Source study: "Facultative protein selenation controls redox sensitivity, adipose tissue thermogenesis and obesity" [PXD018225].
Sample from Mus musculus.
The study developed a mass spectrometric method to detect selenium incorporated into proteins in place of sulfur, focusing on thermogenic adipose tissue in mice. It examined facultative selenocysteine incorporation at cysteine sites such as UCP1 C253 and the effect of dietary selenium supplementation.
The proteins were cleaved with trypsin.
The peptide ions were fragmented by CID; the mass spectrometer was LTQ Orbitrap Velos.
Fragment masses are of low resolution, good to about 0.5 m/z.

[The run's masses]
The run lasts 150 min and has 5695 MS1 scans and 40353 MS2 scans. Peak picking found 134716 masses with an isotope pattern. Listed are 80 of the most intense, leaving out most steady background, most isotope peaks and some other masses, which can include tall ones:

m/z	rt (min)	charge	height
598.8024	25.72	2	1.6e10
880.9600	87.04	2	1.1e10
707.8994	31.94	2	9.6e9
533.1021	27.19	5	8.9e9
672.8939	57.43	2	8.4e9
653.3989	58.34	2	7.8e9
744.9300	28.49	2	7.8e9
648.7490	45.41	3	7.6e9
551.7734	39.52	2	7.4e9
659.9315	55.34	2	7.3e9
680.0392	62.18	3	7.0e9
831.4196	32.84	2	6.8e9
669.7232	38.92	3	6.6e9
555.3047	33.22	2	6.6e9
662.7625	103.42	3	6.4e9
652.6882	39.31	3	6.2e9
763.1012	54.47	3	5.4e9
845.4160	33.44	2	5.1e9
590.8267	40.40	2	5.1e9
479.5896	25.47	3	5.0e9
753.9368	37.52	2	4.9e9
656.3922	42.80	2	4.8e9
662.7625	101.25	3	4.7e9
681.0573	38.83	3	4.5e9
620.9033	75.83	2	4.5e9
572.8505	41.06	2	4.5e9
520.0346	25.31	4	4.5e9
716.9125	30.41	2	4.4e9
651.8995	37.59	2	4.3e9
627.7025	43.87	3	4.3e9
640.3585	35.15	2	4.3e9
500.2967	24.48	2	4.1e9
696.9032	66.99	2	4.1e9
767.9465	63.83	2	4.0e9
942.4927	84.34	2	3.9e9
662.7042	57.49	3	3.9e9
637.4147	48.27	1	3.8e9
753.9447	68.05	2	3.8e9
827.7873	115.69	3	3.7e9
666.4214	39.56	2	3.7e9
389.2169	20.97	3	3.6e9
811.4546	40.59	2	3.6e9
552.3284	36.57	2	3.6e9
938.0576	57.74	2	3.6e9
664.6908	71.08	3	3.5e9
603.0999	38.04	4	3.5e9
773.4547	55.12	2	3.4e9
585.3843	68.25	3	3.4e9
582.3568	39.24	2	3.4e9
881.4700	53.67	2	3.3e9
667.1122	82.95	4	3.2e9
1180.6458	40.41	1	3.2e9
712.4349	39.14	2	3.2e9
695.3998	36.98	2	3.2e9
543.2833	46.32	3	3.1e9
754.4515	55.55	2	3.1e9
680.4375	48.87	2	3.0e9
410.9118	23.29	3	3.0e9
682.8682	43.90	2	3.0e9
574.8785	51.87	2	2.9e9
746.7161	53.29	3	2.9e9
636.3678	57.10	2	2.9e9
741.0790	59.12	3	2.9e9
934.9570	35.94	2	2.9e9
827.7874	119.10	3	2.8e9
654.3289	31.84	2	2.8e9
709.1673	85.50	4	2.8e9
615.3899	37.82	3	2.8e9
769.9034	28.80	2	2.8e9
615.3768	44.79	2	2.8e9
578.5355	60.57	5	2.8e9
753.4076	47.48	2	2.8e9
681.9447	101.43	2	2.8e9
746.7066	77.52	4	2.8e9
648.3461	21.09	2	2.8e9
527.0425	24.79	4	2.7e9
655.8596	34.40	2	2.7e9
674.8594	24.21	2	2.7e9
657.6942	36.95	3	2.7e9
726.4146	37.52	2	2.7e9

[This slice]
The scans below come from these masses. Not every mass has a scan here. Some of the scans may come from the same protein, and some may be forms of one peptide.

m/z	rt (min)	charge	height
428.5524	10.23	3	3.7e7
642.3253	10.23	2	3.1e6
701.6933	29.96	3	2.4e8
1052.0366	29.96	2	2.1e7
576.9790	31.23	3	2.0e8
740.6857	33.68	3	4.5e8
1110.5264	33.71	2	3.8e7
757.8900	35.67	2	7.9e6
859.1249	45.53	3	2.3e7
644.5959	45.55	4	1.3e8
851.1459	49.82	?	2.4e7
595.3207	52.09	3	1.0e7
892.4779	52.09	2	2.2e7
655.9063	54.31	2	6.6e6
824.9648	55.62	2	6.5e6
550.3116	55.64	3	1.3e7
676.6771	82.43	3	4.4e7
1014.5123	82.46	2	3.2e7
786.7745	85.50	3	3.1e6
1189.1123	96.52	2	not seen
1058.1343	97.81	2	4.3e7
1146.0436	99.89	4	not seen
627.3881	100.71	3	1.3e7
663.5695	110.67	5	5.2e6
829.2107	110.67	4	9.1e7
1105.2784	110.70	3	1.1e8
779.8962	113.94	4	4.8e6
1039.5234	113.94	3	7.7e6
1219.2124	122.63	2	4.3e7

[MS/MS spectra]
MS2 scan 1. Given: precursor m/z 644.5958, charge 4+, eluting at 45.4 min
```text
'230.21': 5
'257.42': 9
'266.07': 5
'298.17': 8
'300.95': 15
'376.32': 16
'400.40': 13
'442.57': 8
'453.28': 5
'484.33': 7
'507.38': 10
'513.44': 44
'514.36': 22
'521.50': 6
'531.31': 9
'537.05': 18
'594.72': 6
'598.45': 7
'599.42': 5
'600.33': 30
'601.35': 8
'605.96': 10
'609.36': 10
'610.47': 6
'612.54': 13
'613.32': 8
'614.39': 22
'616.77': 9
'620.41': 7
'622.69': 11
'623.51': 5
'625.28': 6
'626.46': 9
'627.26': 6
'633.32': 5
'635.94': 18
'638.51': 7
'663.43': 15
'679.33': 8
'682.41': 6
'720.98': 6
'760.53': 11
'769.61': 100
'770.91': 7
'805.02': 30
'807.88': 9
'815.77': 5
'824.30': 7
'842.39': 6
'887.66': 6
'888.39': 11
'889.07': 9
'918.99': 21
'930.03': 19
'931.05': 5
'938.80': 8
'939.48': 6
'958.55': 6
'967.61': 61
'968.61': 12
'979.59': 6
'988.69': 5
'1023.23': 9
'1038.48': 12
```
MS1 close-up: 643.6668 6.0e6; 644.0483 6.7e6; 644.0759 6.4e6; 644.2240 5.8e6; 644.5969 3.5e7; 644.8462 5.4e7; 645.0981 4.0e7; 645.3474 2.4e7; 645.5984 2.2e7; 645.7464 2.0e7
Proposed sequence: (tmt)-AVNQPC(nem)APDHFIQTVSHK(tmt)
Conf.: 99%
Peak identities: y1 (376.32), y2 (513.44), y2²⁺ (257.42), y3 (600.33), y7²⁺ (521.50), y9²⁺ (663.43), y10²⁺ (720.98), y11²⁺ (769.61), y12²⁺ (805.02), y12³⁺ (537.05), y13²⁺ (918.99), b2 (400.40), b7 (1038.48), b13²⁺ (888.39), b14²⁺ (938.80), b15²⁺ (988.69), y11-H2O²⁺ (760.53), b14-H2O²⁺ (930.03), a4 (614.39), b6 or y14²⁺ (967.61), y3 isotope (601.35)

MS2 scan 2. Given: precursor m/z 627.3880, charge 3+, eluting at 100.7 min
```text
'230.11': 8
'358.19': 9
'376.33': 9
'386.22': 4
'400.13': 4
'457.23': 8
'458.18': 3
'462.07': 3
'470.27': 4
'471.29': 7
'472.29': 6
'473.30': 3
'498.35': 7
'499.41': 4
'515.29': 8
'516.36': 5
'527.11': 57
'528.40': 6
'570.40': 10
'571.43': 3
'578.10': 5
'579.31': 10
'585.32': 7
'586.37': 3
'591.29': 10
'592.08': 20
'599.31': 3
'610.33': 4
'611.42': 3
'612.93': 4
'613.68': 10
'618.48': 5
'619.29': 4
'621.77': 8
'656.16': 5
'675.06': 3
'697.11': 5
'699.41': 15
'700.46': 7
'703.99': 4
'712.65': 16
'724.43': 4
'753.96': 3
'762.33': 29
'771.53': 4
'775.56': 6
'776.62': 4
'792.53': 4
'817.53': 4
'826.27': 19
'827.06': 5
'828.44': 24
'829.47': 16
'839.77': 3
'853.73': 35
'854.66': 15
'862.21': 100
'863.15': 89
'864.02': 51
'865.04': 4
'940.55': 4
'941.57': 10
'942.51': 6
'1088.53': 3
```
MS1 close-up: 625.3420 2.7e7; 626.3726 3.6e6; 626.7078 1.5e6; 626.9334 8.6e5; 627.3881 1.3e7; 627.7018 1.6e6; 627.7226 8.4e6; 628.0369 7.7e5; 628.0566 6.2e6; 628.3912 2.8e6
Proposed sequence: (tmt)-QVLEEIFFLK(tmt)R
Conf.: 99%
Peak identities: y4 (792.53), y5²⁺ (470.27), y6²⁺ (527.11), y7²⁺ (591.29), y9²⁺ (712.65), y10²⁺ (762.33), b1 (358.19), b2 (457.23), b3 (570.40), b4 (699.41), b5 (828.44), b6 (941.57), b6²⁺ (471.29), b7 (1088.53), b8²⁺ (618.48), b9²⁺ (675.06), b10²⁺ (853.73), y2-NH3 (515.29), b2 isotope (458.18), b3 isotope (571.43), b4 isotope (700.46), b5 isotope (829.47), b6 isotope (942.51)

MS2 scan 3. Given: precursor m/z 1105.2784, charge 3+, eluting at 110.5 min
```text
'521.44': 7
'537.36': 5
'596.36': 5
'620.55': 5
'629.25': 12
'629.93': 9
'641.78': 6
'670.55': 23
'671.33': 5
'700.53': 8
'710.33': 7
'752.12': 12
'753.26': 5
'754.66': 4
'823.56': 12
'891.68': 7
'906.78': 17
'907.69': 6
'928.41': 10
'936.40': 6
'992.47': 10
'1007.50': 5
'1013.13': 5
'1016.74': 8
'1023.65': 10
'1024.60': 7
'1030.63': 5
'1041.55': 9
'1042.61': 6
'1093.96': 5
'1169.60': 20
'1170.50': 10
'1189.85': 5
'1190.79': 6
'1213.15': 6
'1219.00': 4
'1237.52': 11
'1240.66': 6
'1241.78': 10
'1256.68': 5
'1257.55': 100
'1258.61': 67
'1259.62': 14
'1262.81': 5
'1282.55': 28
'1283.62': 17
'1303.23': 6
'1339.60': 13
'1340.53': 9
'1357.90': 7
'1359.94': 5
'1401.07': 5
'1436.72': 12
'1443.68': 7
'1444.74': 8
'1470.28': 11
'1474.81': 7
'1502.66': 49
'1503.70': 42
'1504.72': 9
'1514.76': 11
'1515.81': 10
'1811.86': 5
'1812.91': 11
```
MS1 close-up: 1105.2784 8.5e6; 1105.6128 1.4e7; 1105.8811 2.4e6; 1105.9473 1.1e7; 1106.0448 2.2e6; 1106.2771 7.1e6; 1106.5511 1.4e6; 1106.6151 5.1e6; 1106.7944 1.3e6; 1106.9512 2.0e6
Proposed sequence: (tmt)-NVASVC(nem)LQIGYPTVASVPHSIINGYK(tmt)
Conf.: 99%
Peak identities: y3 (596.36), y4 (710.33), y5 (823.56), y6 (936.40), y7 (1023.65), y9 (1257.55), y9²⁺ (629.25), y11 (1443.68), y12 (1514.76), y15 (1811.86), y15²⁺ (906.78), y17²⁺ (1016.74), y24²⁺ (1436.72), b5 (700.53), b6 (928.41), b7 (1041.55), b8 (1169.60), b9 (1282.55), b10 (1339.60), b11 (1502.66), b20²⁺ (1189.85), b23²⁺ (1359.94), y9-NH3 (1240.66), y17-H2O²⁺ (1007.50), a11 (1474.81), b21-H2O²⁺ or b21-NH3²⁺ (1237.52), y7 isotope (1024.60), b7 isotope (1042.61), b8 isotope (1170.50), y9 isotope (1258.61), b9 isotope (1283.62), b10 isotope (1340.53), y11 isotope (1444.74), b11 isotope (1503.70), y12 isotope (1515.81)

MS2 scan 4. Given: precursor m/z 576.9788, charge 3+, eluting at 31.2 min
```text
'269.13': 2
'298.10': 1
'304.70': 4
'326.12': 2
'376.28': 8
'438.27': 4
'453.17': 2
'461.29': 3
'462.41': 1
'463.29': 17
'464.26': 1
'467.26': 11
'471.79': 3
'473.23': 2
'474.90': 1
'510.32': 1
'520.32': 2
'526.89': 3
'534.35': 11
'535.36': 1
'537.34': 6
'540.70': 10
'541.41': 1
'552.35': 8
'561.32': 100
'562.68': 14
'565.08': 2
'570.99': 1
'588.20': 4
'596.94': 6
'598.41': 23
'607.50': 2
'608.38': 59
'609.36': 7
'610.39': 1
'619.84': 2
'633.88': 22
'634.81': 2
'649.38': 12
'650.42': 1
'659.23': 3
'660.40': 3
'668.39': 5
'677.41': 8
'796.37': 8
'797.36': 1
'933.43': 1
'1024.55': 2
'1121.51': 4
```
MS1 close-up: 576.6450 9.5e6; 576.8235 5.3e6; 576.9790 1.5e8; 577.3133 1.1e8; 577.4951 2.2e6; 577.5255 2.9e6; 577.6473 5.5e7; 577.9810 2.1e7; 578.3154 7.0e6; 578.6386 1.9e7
Proposed sequence: (tmt)-AHVAPC(nem)FDASK(tmt)
Conf.: 99%
Peak identities: y1 (376.28), y2 (463.29), y3 (534.35), y4 (649.38), y5 (796.37), y6 (1024.55), y7 (1121.51), y7²⁺ (561.32), y8²⁺ (596.94), b2 (438.27), b3 (537.34), b4 (608.38), b4²⁺ (304.70), b6²⁺ (467.26), b7²⁺ (540.70), b8²⁺ (598.41), b9²⁺ (633.88), y7-H2O²⁺ (552.35), b10-H2O²⁺ (668.39), y2 isotope (464.26), y3 isotope (535.36), b4 isotope (609.36), y4 isotope (650.42), y5 isotope (797.36)

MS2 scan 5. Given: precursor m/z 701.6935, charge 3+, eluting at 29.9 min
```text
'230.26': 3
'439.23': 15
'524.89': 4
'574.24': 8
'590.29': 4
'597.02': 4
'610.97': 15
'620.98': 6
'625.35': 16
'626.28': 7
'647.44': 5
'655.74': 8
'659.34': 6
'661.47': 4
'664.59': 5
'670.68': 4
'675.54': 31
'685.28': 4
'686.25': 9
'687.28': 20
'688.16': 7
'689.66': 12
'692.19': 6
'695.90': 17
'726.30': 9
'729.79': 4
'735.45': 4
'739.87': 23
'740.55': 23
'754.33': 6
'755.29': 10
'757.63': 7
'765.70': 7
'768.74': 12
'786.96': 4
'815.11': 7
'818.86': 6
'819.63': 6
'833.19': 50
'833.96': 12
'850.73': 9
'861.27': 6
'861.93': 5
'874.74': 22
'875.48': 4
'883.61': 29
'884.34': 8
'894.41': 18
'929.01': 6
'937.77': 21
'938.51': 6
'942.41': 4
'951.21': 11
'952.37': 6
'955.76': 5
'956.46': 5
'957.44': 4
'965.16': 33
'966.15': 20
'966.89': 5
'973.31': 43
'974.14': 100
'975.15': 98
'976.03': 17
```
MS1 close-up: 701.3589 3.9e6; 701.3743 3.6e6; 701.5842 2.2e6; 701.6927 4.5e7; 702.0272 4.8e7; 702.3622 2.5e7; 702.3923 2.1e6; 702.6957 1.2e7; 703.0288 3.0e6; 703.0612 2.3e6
Proposed sequence: (tmt)-SSWWSK(tmt)EEGETYR
Conf.: 99%
Peak identities: y3 (439.23), y5 (625.35), y6 (754.33), y8²⁺ (620.98), y9²⁺ (664.59), y10²⁺ (757.63), y11²⁺ (850.73), y12²⁺ (894.41), b3 (590.29), b6²⁺ (610.97), b7²⁺ (675.54), b8²⁺ (739.87), b9²⁺ (768.74), b10²⁺ (833.19), b12²⁺ (965.16), b11-H2O²⁺ (874.74), b11²⁺ or y7 (883.61), prec-H2O³⁺ (695.90), y5 isotope (626.28)

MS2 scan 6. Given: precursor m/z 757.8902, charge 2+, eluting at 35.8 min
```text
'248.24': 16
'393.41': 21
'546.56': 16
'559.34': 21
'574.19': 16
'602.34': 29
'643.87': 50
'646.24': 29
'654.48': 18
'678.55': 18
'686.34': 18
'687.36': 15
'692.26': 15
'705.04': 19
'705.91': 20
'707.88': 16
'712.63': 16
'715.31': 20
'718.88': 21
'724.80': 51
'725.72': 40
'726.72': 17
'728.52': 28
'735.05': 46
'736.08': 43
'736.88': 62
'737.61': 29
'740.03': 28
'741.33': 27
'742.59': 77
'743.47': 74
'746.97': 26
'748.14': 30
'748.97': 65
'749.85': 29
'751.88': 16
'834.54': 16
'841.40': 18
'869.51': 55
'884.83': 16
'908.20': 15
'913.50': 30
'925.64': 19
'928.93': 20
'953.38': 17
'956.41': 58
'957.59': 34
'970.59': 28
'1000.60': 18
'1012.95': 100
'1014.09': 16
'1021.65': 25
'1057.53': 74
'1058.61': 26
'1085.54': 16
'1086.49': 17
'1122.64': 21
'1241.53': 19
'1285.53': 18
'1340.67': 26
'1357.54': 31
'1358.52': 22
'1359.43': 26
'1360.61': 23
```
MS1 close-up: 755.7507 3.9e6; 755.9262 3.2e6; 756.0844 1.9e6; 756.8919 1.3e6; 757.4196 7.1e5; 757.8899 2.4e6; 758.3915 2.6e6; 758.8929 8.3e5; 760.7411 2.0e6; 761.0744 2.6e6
Proposed sequence: (tmt)-C(nem)SGPGLSPGMVR
Conf.: 99%
Peak identities: y5 (559.34), y6 (646.24), y9 (913.50), y10 (970.59), y11 (1057.53), b3 (602.34), b6 (869.51), b7 (956.41), b10 (1241.53), b11 (1340.67), y7-H2O (741.33), a3 (574.19), prec-H2O²⁺ (748.97), b7 isotope (957.59), y11 isotope (1058.61)

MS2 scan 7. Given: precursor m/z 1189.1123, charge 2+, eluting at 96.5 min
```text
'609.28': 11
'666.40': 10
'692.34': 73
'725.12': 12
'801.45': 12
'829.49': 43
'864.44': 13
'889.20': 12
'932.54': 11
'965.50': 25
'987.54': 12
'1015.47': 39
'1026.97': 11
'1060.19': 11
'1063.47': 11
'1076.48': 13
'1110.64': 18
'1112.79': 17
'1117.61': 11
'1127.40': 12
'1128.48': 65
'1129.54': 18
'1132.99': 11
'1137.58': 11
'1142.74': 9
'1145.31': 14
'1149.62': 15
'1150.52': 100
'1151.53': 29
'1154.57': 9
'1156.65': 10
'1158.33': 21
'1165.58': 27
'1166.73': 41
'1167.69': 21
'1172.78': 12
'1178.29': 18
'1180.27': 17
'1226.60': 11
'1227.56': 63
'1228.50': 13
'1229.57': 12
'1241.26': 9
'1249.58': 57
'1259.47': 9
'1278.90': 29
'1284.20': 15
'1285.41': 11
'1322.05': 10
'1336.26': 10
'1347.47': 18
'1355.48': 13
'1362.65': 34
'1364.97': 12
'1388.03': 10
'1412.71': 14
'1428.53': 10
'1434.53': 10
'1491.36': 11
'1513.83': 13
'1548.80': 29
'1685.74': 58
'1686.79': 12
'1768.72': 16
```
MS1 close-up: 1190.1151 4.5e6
Proposed sequence: (tmt)-TFMGYWIVGQTGN(deam)GMQK(tmt)
Conf.: 99%
Peak identities: y4 (692.34), y6 (864.44), y7 (965.50), y9 (1150.52), y10 (1249.58), y11 (1362.65), y12 (1548.80), y14 (1768.72), b3 (609.28), b4 (666.40), b5 (829.49), b6 (1015.47), b7 (1128.48), b8 (1227.56), b10 (1412.71), b11 (1513.83), b13 (1685.74), y8-NH3 (1076.48), a5 (801.45), a6 (987.54), prec-H2O²⁺ (1180.27), b7 isotope (1129.54), y9 isotope (1151.53), b8 isotope (1228.50), b13 isotope (1686.79)

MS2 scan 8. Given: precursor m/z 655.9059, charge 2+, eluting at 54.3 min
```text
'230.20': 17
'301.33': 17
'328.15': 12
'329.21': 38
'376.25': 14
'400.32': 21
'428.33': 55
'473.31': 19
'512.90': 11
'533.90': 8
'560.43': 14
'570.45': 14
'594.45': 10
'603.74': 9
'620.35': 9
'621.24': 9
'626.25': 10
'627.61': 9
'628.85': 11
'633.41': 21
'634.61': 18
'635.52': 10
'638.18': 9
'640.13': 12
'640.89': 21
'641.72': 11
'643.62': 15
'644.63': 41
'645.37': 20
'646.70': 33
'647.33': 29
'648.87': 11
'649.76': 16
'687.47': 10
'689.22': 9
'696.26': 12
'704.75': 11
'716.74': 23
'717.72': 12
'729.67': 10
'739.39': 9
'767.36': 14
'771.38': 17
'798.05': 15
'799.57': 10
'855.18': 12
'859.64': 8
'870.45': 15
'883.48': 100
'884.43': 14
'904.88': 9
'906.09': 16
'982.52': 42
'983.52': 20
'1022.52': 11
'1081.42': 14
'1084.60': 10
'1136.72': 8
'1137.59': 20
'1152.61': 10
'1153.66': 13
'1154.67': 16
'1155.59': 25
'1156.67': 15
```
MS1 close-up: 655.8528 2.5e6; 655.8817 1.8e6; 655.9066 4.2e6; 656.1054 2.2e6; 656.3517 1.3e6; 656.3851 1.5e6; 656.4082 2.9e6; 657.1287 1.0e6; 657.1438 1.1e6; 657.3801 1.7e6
Proposed sequence: (tmt)-VVPEILAAGGR
Conf.: 95%
Peak identities: y9 (883.48), y10 (982.52), b1 (329.21), b2 (428.33), b5 (767.36), b8 (1022.52), b10 (1136.72), a1 (301.33), a2 (400.32), prec-H2O²⁺ (646.70), y9 isotope (884.43), y10 isotope (983.52)

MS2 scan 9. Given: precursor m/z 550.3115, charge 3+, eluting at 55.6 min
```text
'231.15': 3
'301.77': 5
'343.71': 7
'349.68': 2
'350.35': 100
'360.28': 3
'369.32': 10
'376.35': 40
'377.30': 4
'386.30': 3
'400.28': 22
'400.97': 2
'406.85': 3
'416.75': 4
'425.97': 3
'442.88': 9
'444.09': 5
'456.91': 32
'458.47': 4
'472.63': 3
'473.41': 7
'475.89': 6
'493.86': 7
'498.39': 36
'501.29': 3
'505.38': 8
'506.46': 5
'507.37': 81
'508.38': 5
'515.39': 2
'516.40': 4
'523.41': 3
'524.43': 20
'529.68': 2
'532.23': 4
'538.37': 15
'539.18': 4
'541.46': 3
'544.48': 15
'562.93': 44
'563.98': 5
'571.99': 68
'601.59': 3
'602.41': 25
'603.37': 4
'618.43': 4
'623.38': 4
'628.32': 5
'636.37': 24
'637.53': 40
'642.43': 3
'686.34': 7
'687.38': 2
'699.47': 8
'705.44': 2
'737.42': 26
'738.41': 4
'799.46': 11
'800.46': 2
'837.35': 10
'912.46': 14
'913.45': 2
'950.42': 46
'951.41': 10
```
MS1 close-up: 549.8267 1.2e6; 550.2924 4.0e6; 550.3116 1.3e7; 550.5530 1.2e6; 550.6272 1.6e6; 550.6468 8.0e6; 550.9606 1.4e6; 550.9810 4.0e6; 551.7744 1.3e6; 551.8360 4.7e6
Proposed sequence: (tmt)-HGFDLLTEMK(tmt)
Conf.: 99%
Peak identities: y1 (376.35), y2 (507.37), y3 (636.37), y4 (737.42), y4²⁺ (369.32), b4 (686.34), b4²⁺ (343.71), b5 (799.46), b5²⁺ (400.28), b6 (912.46), b6²⁺ (456.91), b8²⁺ (571.99), b9²⁺ (637.53), y3-H2O (618.43), b7-H2O²⁺ (498.39), b8-H2O²⁺ (562.93), prec-H2O³⁺ (544.48), y1 isotope (377.30), y2 isotope (508.38), b4 isotope (687.38), y4 isotope (738.41), b5 isotope (800.46), b6 isotope (913.45)

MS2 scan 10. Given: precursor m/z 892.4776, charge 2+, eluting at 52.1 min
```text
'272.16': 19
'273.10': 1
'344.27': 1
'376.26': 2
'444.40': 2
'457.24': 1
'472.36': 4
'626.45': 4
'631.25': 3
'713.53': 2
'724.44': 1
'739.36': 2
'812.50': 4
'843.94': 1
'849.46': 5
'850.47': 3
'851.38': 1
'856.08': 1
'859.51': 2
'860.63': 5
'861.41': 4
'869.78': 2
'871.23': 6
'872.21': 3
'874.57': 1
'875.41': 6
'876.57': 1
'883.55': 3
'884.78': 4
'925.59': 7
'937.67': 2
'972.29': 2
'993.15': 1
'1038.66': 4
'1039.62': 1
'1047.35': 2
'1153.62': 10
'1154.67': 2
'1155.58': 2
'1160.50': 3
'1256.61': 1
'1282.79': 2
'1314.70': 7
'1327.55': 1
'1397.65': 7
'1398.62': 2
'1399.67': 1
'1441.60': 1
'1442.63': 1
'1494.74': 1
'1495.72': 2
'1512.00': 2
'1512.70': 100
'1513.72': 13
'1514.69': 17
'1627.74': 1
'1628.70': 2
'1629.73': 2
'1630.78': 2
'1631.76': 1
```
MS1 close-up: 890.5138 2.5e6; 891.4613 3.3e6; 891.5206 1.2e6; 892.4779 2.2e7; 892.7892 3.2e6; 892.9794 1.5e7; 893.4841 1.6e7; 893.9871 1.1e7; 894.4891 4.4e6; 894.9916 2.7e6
Proposed sequence: (tmt)-LNAGQVLLDEDDPR
Conf.: 99%
Peak identities: y2 (272.16), y5 (631.25), y7 (859.51), b5 (713.53), b6 (812.50), b7 (925.59), b8 (1038.66), b9 (1153.62), b11 (1397.65), b12 (1512.70), b12-H2O (1494.74), b12-NH3 (1495.72), prec-H2O²⁺ (883.55), b8 isotope (1039.62), b9 isotope (1154.67), b11 isotope (1398.62), b12 isotope (1513.72)

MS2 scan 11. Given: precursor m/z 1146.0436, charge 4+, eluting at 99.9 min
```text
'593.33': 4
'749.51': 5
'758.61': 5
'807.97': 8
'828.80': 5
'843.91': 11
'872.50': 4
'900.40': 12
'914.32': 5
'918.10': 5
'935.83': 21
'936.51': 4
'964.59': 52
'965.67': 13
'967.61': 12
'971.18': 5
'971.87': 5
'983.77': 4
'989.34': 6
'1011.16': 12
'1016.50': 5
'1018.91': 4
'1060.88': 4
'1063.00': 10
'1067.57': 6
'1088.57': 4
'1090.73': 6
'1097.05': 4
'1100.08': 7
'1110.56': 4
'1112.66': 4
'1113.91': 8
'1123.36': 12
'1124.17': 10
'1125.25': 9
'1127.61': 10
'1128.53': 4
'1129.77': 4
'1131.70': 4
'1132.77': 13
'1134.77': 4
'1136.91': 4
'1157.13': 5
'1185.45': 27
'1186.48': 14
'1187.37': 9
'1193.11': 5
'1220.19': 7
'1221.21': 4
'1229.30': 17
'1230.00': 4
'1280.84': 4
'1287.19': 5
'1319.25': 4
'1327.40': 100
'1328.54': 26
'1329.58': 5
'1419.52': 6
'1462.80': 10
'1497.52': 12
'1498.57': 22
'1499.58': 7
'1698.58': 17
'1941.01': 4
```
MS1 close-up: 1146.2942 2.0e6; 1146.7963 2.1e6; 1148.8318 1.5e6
Proposed sequence: (tmt)-VEYTPYEEGVHSVDVTYDGSPVPSSPFQVPVTEGC(nem)DPSR picked at isotope +1
Conf.: 90%
Peak identities: y8 (989.34), y9 (1088.57), y10 (1185.45), y15²⁺ (872.50), y19²⁺ (1063.00), y21²⁺ (1134.77), b14²⁺ (918.10), b15²⁺ (967.61), b20²⁺ (1229.30), b22²⁺ (1327.40), b24²⁺ (1419.52), b25²⁺ (1462.80), b29²⁺ (1698.58), y20-H2O²⁺ (1097.05), b20-H2O²⁺ (1220.19), y17²⁺ or b6-H2O (964.59), y10 isotope (1186.48)

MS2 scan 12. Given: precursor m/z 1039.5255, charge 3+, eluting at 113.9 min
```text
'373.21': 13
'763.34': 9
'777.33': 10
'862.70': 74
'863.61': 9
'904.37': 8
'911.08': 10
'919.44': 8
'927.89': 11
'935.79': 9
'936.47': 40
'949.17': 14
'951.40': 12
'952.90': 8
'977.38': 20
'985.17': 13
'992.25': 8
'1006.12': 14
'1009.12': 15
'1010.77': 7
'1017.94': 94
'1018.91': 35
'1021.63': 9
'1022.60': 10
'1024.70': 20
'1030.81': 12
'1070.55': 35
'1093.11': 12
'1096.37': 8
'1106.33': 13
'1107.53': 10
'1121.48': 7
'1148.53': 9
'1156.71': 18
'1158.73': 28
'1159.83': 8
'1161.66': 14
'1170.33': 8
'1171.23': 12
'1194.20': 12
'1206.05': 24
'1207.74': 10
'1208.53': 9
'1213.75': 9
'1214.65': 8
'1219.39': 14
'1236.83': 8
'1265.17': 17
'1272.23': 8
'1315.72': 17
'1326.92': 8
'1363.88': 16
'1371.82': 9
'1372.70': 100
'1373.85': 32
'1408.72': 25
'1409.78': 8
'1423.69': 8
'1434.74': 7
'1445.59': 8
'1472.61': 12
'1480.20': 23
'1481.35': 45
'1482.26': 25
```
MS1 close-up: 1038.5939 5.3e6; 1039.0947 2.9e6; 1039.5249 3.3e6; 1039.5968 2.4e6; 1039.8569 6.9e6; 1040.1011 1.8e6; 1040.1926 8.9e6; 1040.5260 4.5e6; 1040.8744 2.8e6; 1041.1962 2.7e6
Proposed sequence: (tmt)-AWTGGTESEMFNK(tmt)LESIAMSDTPR
Conf.: 99%
Peak identities: y3 (373.21), y7 (777.33), y9 (977.38), y10 (1106.33), y11 (1219.39), y14²⁺ (919.44), y15²⁺ (985.17), y17²⁺ (1093.11), y20²⁺ (1236.83), y21²⁺ (1265.17), y22²⁺ (1315.72), y23²⁺ (1408.72), b14²⁺ (1006.12), b15²⁺ (1070.55), b17²⁺ (1170.33), b18²⁺ (1206.05), b21²⁺ (1372.70), b22²⁺ (1423.69), b17-H2O²⁺ (1161.66), a7 (904.37), b9 or y18-H2O²⁺ (1148.53)

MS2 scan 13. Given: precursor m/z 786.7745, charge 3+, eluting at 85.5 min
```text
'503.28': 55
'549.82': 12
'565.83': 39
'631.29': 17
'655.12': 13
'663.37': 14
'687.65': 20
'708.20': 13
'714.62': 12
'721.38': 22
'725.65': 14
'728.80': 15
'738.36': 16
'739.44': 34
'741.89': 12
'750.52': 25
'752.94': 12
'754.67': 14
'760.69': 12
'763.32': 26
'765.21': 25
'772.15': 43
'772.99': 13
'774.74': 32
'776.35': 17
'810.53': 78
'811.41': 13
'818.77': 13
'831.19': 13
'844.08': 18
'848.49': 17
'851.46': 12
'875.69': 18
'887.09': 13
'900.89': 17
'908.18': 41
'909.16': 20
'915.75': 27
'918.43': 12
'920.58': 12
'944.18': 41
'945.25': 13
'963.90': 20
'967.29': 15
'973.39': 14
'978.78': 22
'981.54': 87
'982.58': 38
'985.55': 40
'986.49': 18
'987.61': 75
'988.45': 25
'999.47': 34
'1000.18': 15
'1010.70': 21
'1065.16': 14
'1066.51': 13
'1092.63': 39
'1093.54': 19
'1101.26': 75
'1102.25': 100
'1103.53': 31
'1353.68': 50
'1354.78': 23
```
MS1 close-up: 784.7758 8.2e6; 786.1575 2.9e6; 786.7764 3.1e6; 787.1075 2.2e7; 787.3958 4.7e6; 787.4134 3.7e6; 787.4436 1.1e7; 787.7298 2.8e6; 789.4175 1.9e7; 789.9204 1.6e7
Proposed sequence: (tmt)-MASGSWRPFVTVAPLGSPLR
Conf.: 99%
Peak identities: y7 (739.44), y10 (1010.70), y13 (1353.68), y15²⁺ (848.49), y17²⁺ (920.58), y18²⁺ (963.90), y19²⁺ (999.47), b5 (663.37), b7²⁺ (503.28), b11²⁺ (725.65), b12²⁺ (774.74), b15²⁺ (915.75), b16²⁺ (944.18), b17²⁺ (987.61), b19²⁺ (1092.63), y7-H2O (721.38), y8 or b13²⁺ (810.53), y13 isotope (1354.78)

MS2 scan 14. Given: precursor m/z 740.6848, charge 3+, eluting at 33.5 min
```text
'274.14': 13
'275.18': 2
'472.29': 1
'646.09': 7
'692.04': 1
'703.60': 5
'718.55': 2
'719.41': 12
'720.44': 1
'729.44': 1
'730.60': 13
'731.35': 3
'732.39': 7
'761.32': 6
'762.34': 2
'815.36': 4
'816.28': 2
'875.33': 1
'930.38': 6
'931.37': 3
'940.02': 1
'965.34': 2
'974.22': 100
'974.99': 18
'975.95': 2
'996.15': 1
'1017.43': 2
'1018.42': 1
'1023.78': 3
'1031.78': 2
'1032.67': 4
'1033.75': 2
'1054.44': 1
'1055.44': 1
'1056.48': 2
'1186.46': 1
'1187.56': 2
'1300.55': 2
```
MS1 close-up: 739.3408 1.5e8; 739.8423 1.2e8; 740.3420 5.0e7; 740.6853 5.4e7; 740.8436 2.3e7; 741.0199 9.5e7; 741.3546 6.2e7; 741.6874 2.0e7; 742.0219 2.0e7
Proposed sequence: (tmt)-IEC(nem)DDK(tmt)GDGSC(nem)DVR
Conf.: 90%
Peak identities: y2 (274.14), y6 (761.32), y9²⁺ (646.09), y10²⁺ (703.60), b4 (815.36), b5 (930.38), b8²⁺ (730.60), b12²⁺ (974.22), b13²⁺ (1023.78), y6 isotope (762.34), b4 isotope (816.28), b5 isotope (931.37)

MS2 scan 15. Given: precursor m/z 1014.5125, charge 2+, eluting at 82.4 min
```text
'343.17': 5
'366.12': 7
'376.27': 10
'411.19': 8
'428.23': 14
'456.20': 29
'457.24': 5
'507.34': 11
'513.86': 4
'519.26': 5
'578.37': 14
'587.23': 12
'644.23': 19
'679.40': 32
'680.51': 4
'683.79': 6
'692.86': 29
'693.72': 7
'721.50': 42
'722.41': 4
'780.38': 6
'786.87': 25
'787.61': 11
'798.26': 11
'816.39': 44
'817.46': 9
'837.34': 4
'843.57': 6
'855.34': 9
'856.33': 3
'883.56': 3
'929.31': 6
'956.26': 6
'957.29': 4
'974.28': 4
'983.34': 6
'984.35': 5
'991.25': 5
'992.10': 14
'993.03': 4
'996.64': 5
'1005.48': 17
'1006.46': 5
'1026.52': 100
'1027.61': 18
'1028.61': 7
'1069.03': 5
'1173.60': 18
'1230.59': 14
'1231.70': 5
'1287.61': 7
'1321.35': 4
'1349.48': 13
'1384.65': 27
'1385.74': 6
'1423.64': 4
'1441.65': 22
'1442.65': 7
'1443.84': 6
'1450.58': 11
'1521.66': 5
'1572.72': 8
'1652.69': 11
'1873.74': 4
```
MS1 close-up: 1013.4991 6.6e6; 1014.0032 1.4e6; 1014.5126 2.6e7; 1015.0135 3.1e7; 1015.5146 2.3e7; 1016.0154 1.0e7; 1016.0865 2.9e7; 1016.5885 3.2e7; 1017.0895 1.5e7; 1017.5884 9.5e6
Proposed sequence: C(nem)NIMGPGGFPIHTAMK(tmt)
Conf.: 99%
Peak identities: y1 (376.27), y2 (507.34), y3 (578.37), y4 (679.40), y5 (816.39), y6 (929.31), y7 (1026.52), y8 (1173.60), y9 (1230.59), y10 (1287.61), y11 (1384.65), y11²⁺ (692.86), y12 (1441.65), y12²⁺ (721.50), y13 (1572.72), y13²⁺ (786.87), y14²⁺ (843.57), b2 (343.17), b3 (456.20), b4 (587.23), b5 (644.23), b7 (798.26), b8 (855.34), b12 (1349.48), b13 (1450.58), b14 (1521.66), b15 (1652.69), y11-H2O²⁺ (683.79), y12-H2O (1423.64), b7-H2O (780.38), b8-H2O (837.34), a3 (428.23), a9 (974.28), prec-H2O²⁺ (1005.48), b3 isotope (457.24), y4 isotope (680.51), y5 isotope (817.46), b8 isotope (856.33), y7 isotope (1027.61), y9 isotope (1231.70), y11 isotope (1385.74), y12 isotope (1442.65)

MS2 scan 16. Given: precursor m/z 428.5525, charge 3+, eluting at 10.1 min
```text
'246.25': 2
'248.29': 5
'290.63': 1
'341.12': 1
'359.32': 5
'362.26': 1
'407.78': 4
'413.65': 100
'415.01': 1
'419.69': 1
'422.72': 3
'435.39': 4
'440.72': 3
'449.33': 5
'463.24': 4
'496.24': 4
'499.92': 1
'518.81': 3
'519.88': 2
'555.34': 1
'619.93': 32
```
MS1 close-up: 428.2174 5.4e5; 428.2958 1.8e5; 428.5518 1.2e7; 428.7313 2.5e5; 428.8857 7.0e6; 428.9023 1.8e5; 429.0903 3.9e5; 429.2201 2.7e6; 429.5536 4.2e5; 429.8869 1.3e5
Proposed sequence: (tmt)-C(nem)GESGHLAR
Conf.: 99%
Peak identities: y2 (246.25), y3 (359.32), y4 (496.24), y8²⁺ (413.65), b6²⁺ (463.24), prec-H2O³⁺ (422.72)

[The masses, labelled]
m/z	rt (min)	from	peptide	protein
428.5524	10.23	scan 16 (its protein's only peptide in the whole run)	(tmt)-C(nem)GESGHLAR	Cnbp (rests on one peptide)
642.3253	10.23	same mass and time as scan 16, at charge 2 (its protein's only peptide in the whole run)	(tmt)-C(nem)GESGHLAR	Cnbp (rests on one peptide)
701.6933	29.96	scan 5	(tmt)-SSWWSK(tmt)EEGETYR	Vwa8
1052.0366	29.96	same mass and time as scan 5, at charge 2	(tmt)-SSWWSK(tmt)EEGETYR	Vwa8
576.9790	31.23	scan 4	(tmt)-AHVAPC(nem)FDASK(tmt)	Flna
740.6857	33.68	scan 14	(tmt)-IEC(nem)DDK(tmt)GDGSC(nem)DVR	Flna (or a close relative)
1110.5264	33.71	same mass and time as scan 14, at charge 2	(tmt)-IEC(nem)DDK(tmt)GDGSC(nem)DVR	Flna (or a close relative)
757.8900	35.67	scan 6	(tmt)-C(nem)SGPGLSPGMVR	Flna
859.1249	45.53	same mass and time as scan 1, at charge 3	(tmt)-AVNQPC(nem)APDHFIQTVSHK(tmt)	Vwa8
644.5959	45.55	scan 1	(tmt)-AVNQPC(nem)APDHFIQTVSHK(tmt)	Vwa8
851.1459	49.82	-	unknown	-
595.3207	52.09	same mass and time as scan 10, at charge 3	(tmt)-LNAGQVLLDEDDPR	Smg1
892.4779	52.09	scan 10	(tmt)-LNAGQVLLDEDDPR	Smg1
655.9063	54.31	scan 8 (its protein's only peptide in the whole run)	(tmt)-VVPEILAAGGR	Eif2ak4 (rests on one peptide)
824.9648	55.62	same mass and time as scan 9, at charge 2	(tmt)-HGFDLLTEMK(tmt)	Smg1
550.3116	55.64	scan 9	(tmt)-HGFDLLTEMK(tmt)	Smg1
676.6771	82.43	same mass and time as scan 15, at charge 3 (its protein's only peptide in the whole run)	C(nem)NIMGPGGFPIHTAMK(tmt)	Pla2g6 (rests on one peptide)
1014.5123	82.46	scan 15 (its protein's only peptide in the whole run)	C(nem)NIMGPGGFPIHTAMK(tmt)	Pla2g6 (rests on one peptide)
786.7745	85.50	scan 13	(tmt)-MASGSWRPFVTVAPLGSPLR	Vwa8
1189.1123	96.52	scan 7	(tmt)-TFMGYWIVGQTGN(deam)GMQK(tmt)	Vwa8
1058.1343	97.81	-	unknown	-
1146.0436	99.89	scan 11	(tmt)-VEYTPYEEGVHSVDVTYDGSPVPSSPFQVPVTEGC(nem)DPSR picked at isotope +1	Flna
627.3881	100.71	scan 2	(tmt)-QVLEEIFFLK(tmt)R	Smg1
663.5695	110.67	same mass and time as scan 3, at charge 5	(tmt)-NVASVC(nem)LQIGYPTVASVPHSIINGYK(tmt)	Rplp0
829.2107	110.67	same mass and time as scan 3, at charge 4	(tmt)-NVASVC(nem)LQIGYPTVASVPHSIINGYK(tmt)	Rplp0
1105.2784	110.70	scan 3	(tmt)-NVASVC(nem)LQIGYPTVASVPHSIINGYK(tmt)	Rplp0
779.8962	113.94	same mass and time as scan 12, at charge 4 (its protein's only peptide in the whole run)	(tmt)-AWTGGTESEMFNK(tmt)LESIAMSDTPR	Polg (rests on one peptide)
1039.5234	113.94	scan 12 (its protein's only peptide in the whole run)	(tmt)-AWTGGTESEMFNK(tmt)LESIAMSDTPR	Polg (rests on one peptide)
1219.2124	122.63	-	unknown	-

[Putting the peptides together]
- Scans 1, 5, 7 and 13: 4 peptides of von Willebrand factor A domain-containing protein 8 (Vwa8, Q8CC88). These scans cover residues 410-427, 1045-1061, 1159-1178 and 1216-1228 of its 1905 residues.
- Scans 2, 9 and 10: 3 peptides of Serine/threonine-protein kinase SMG1 (Smg1, Q8BKX6). These scans cover residues 1048-1057, 1755-1768 and 3013-3023 of its 3658 residues.
- Scans 4, 6, 11 and 14: 4 peptides of Filamin-A (Flna, Q8BTM8). These scans cover residues 621-634, 1152-1162, 1319-1357 and 1453-1464 of its 2647 residues. 1 of the peptides could also come from a close relative.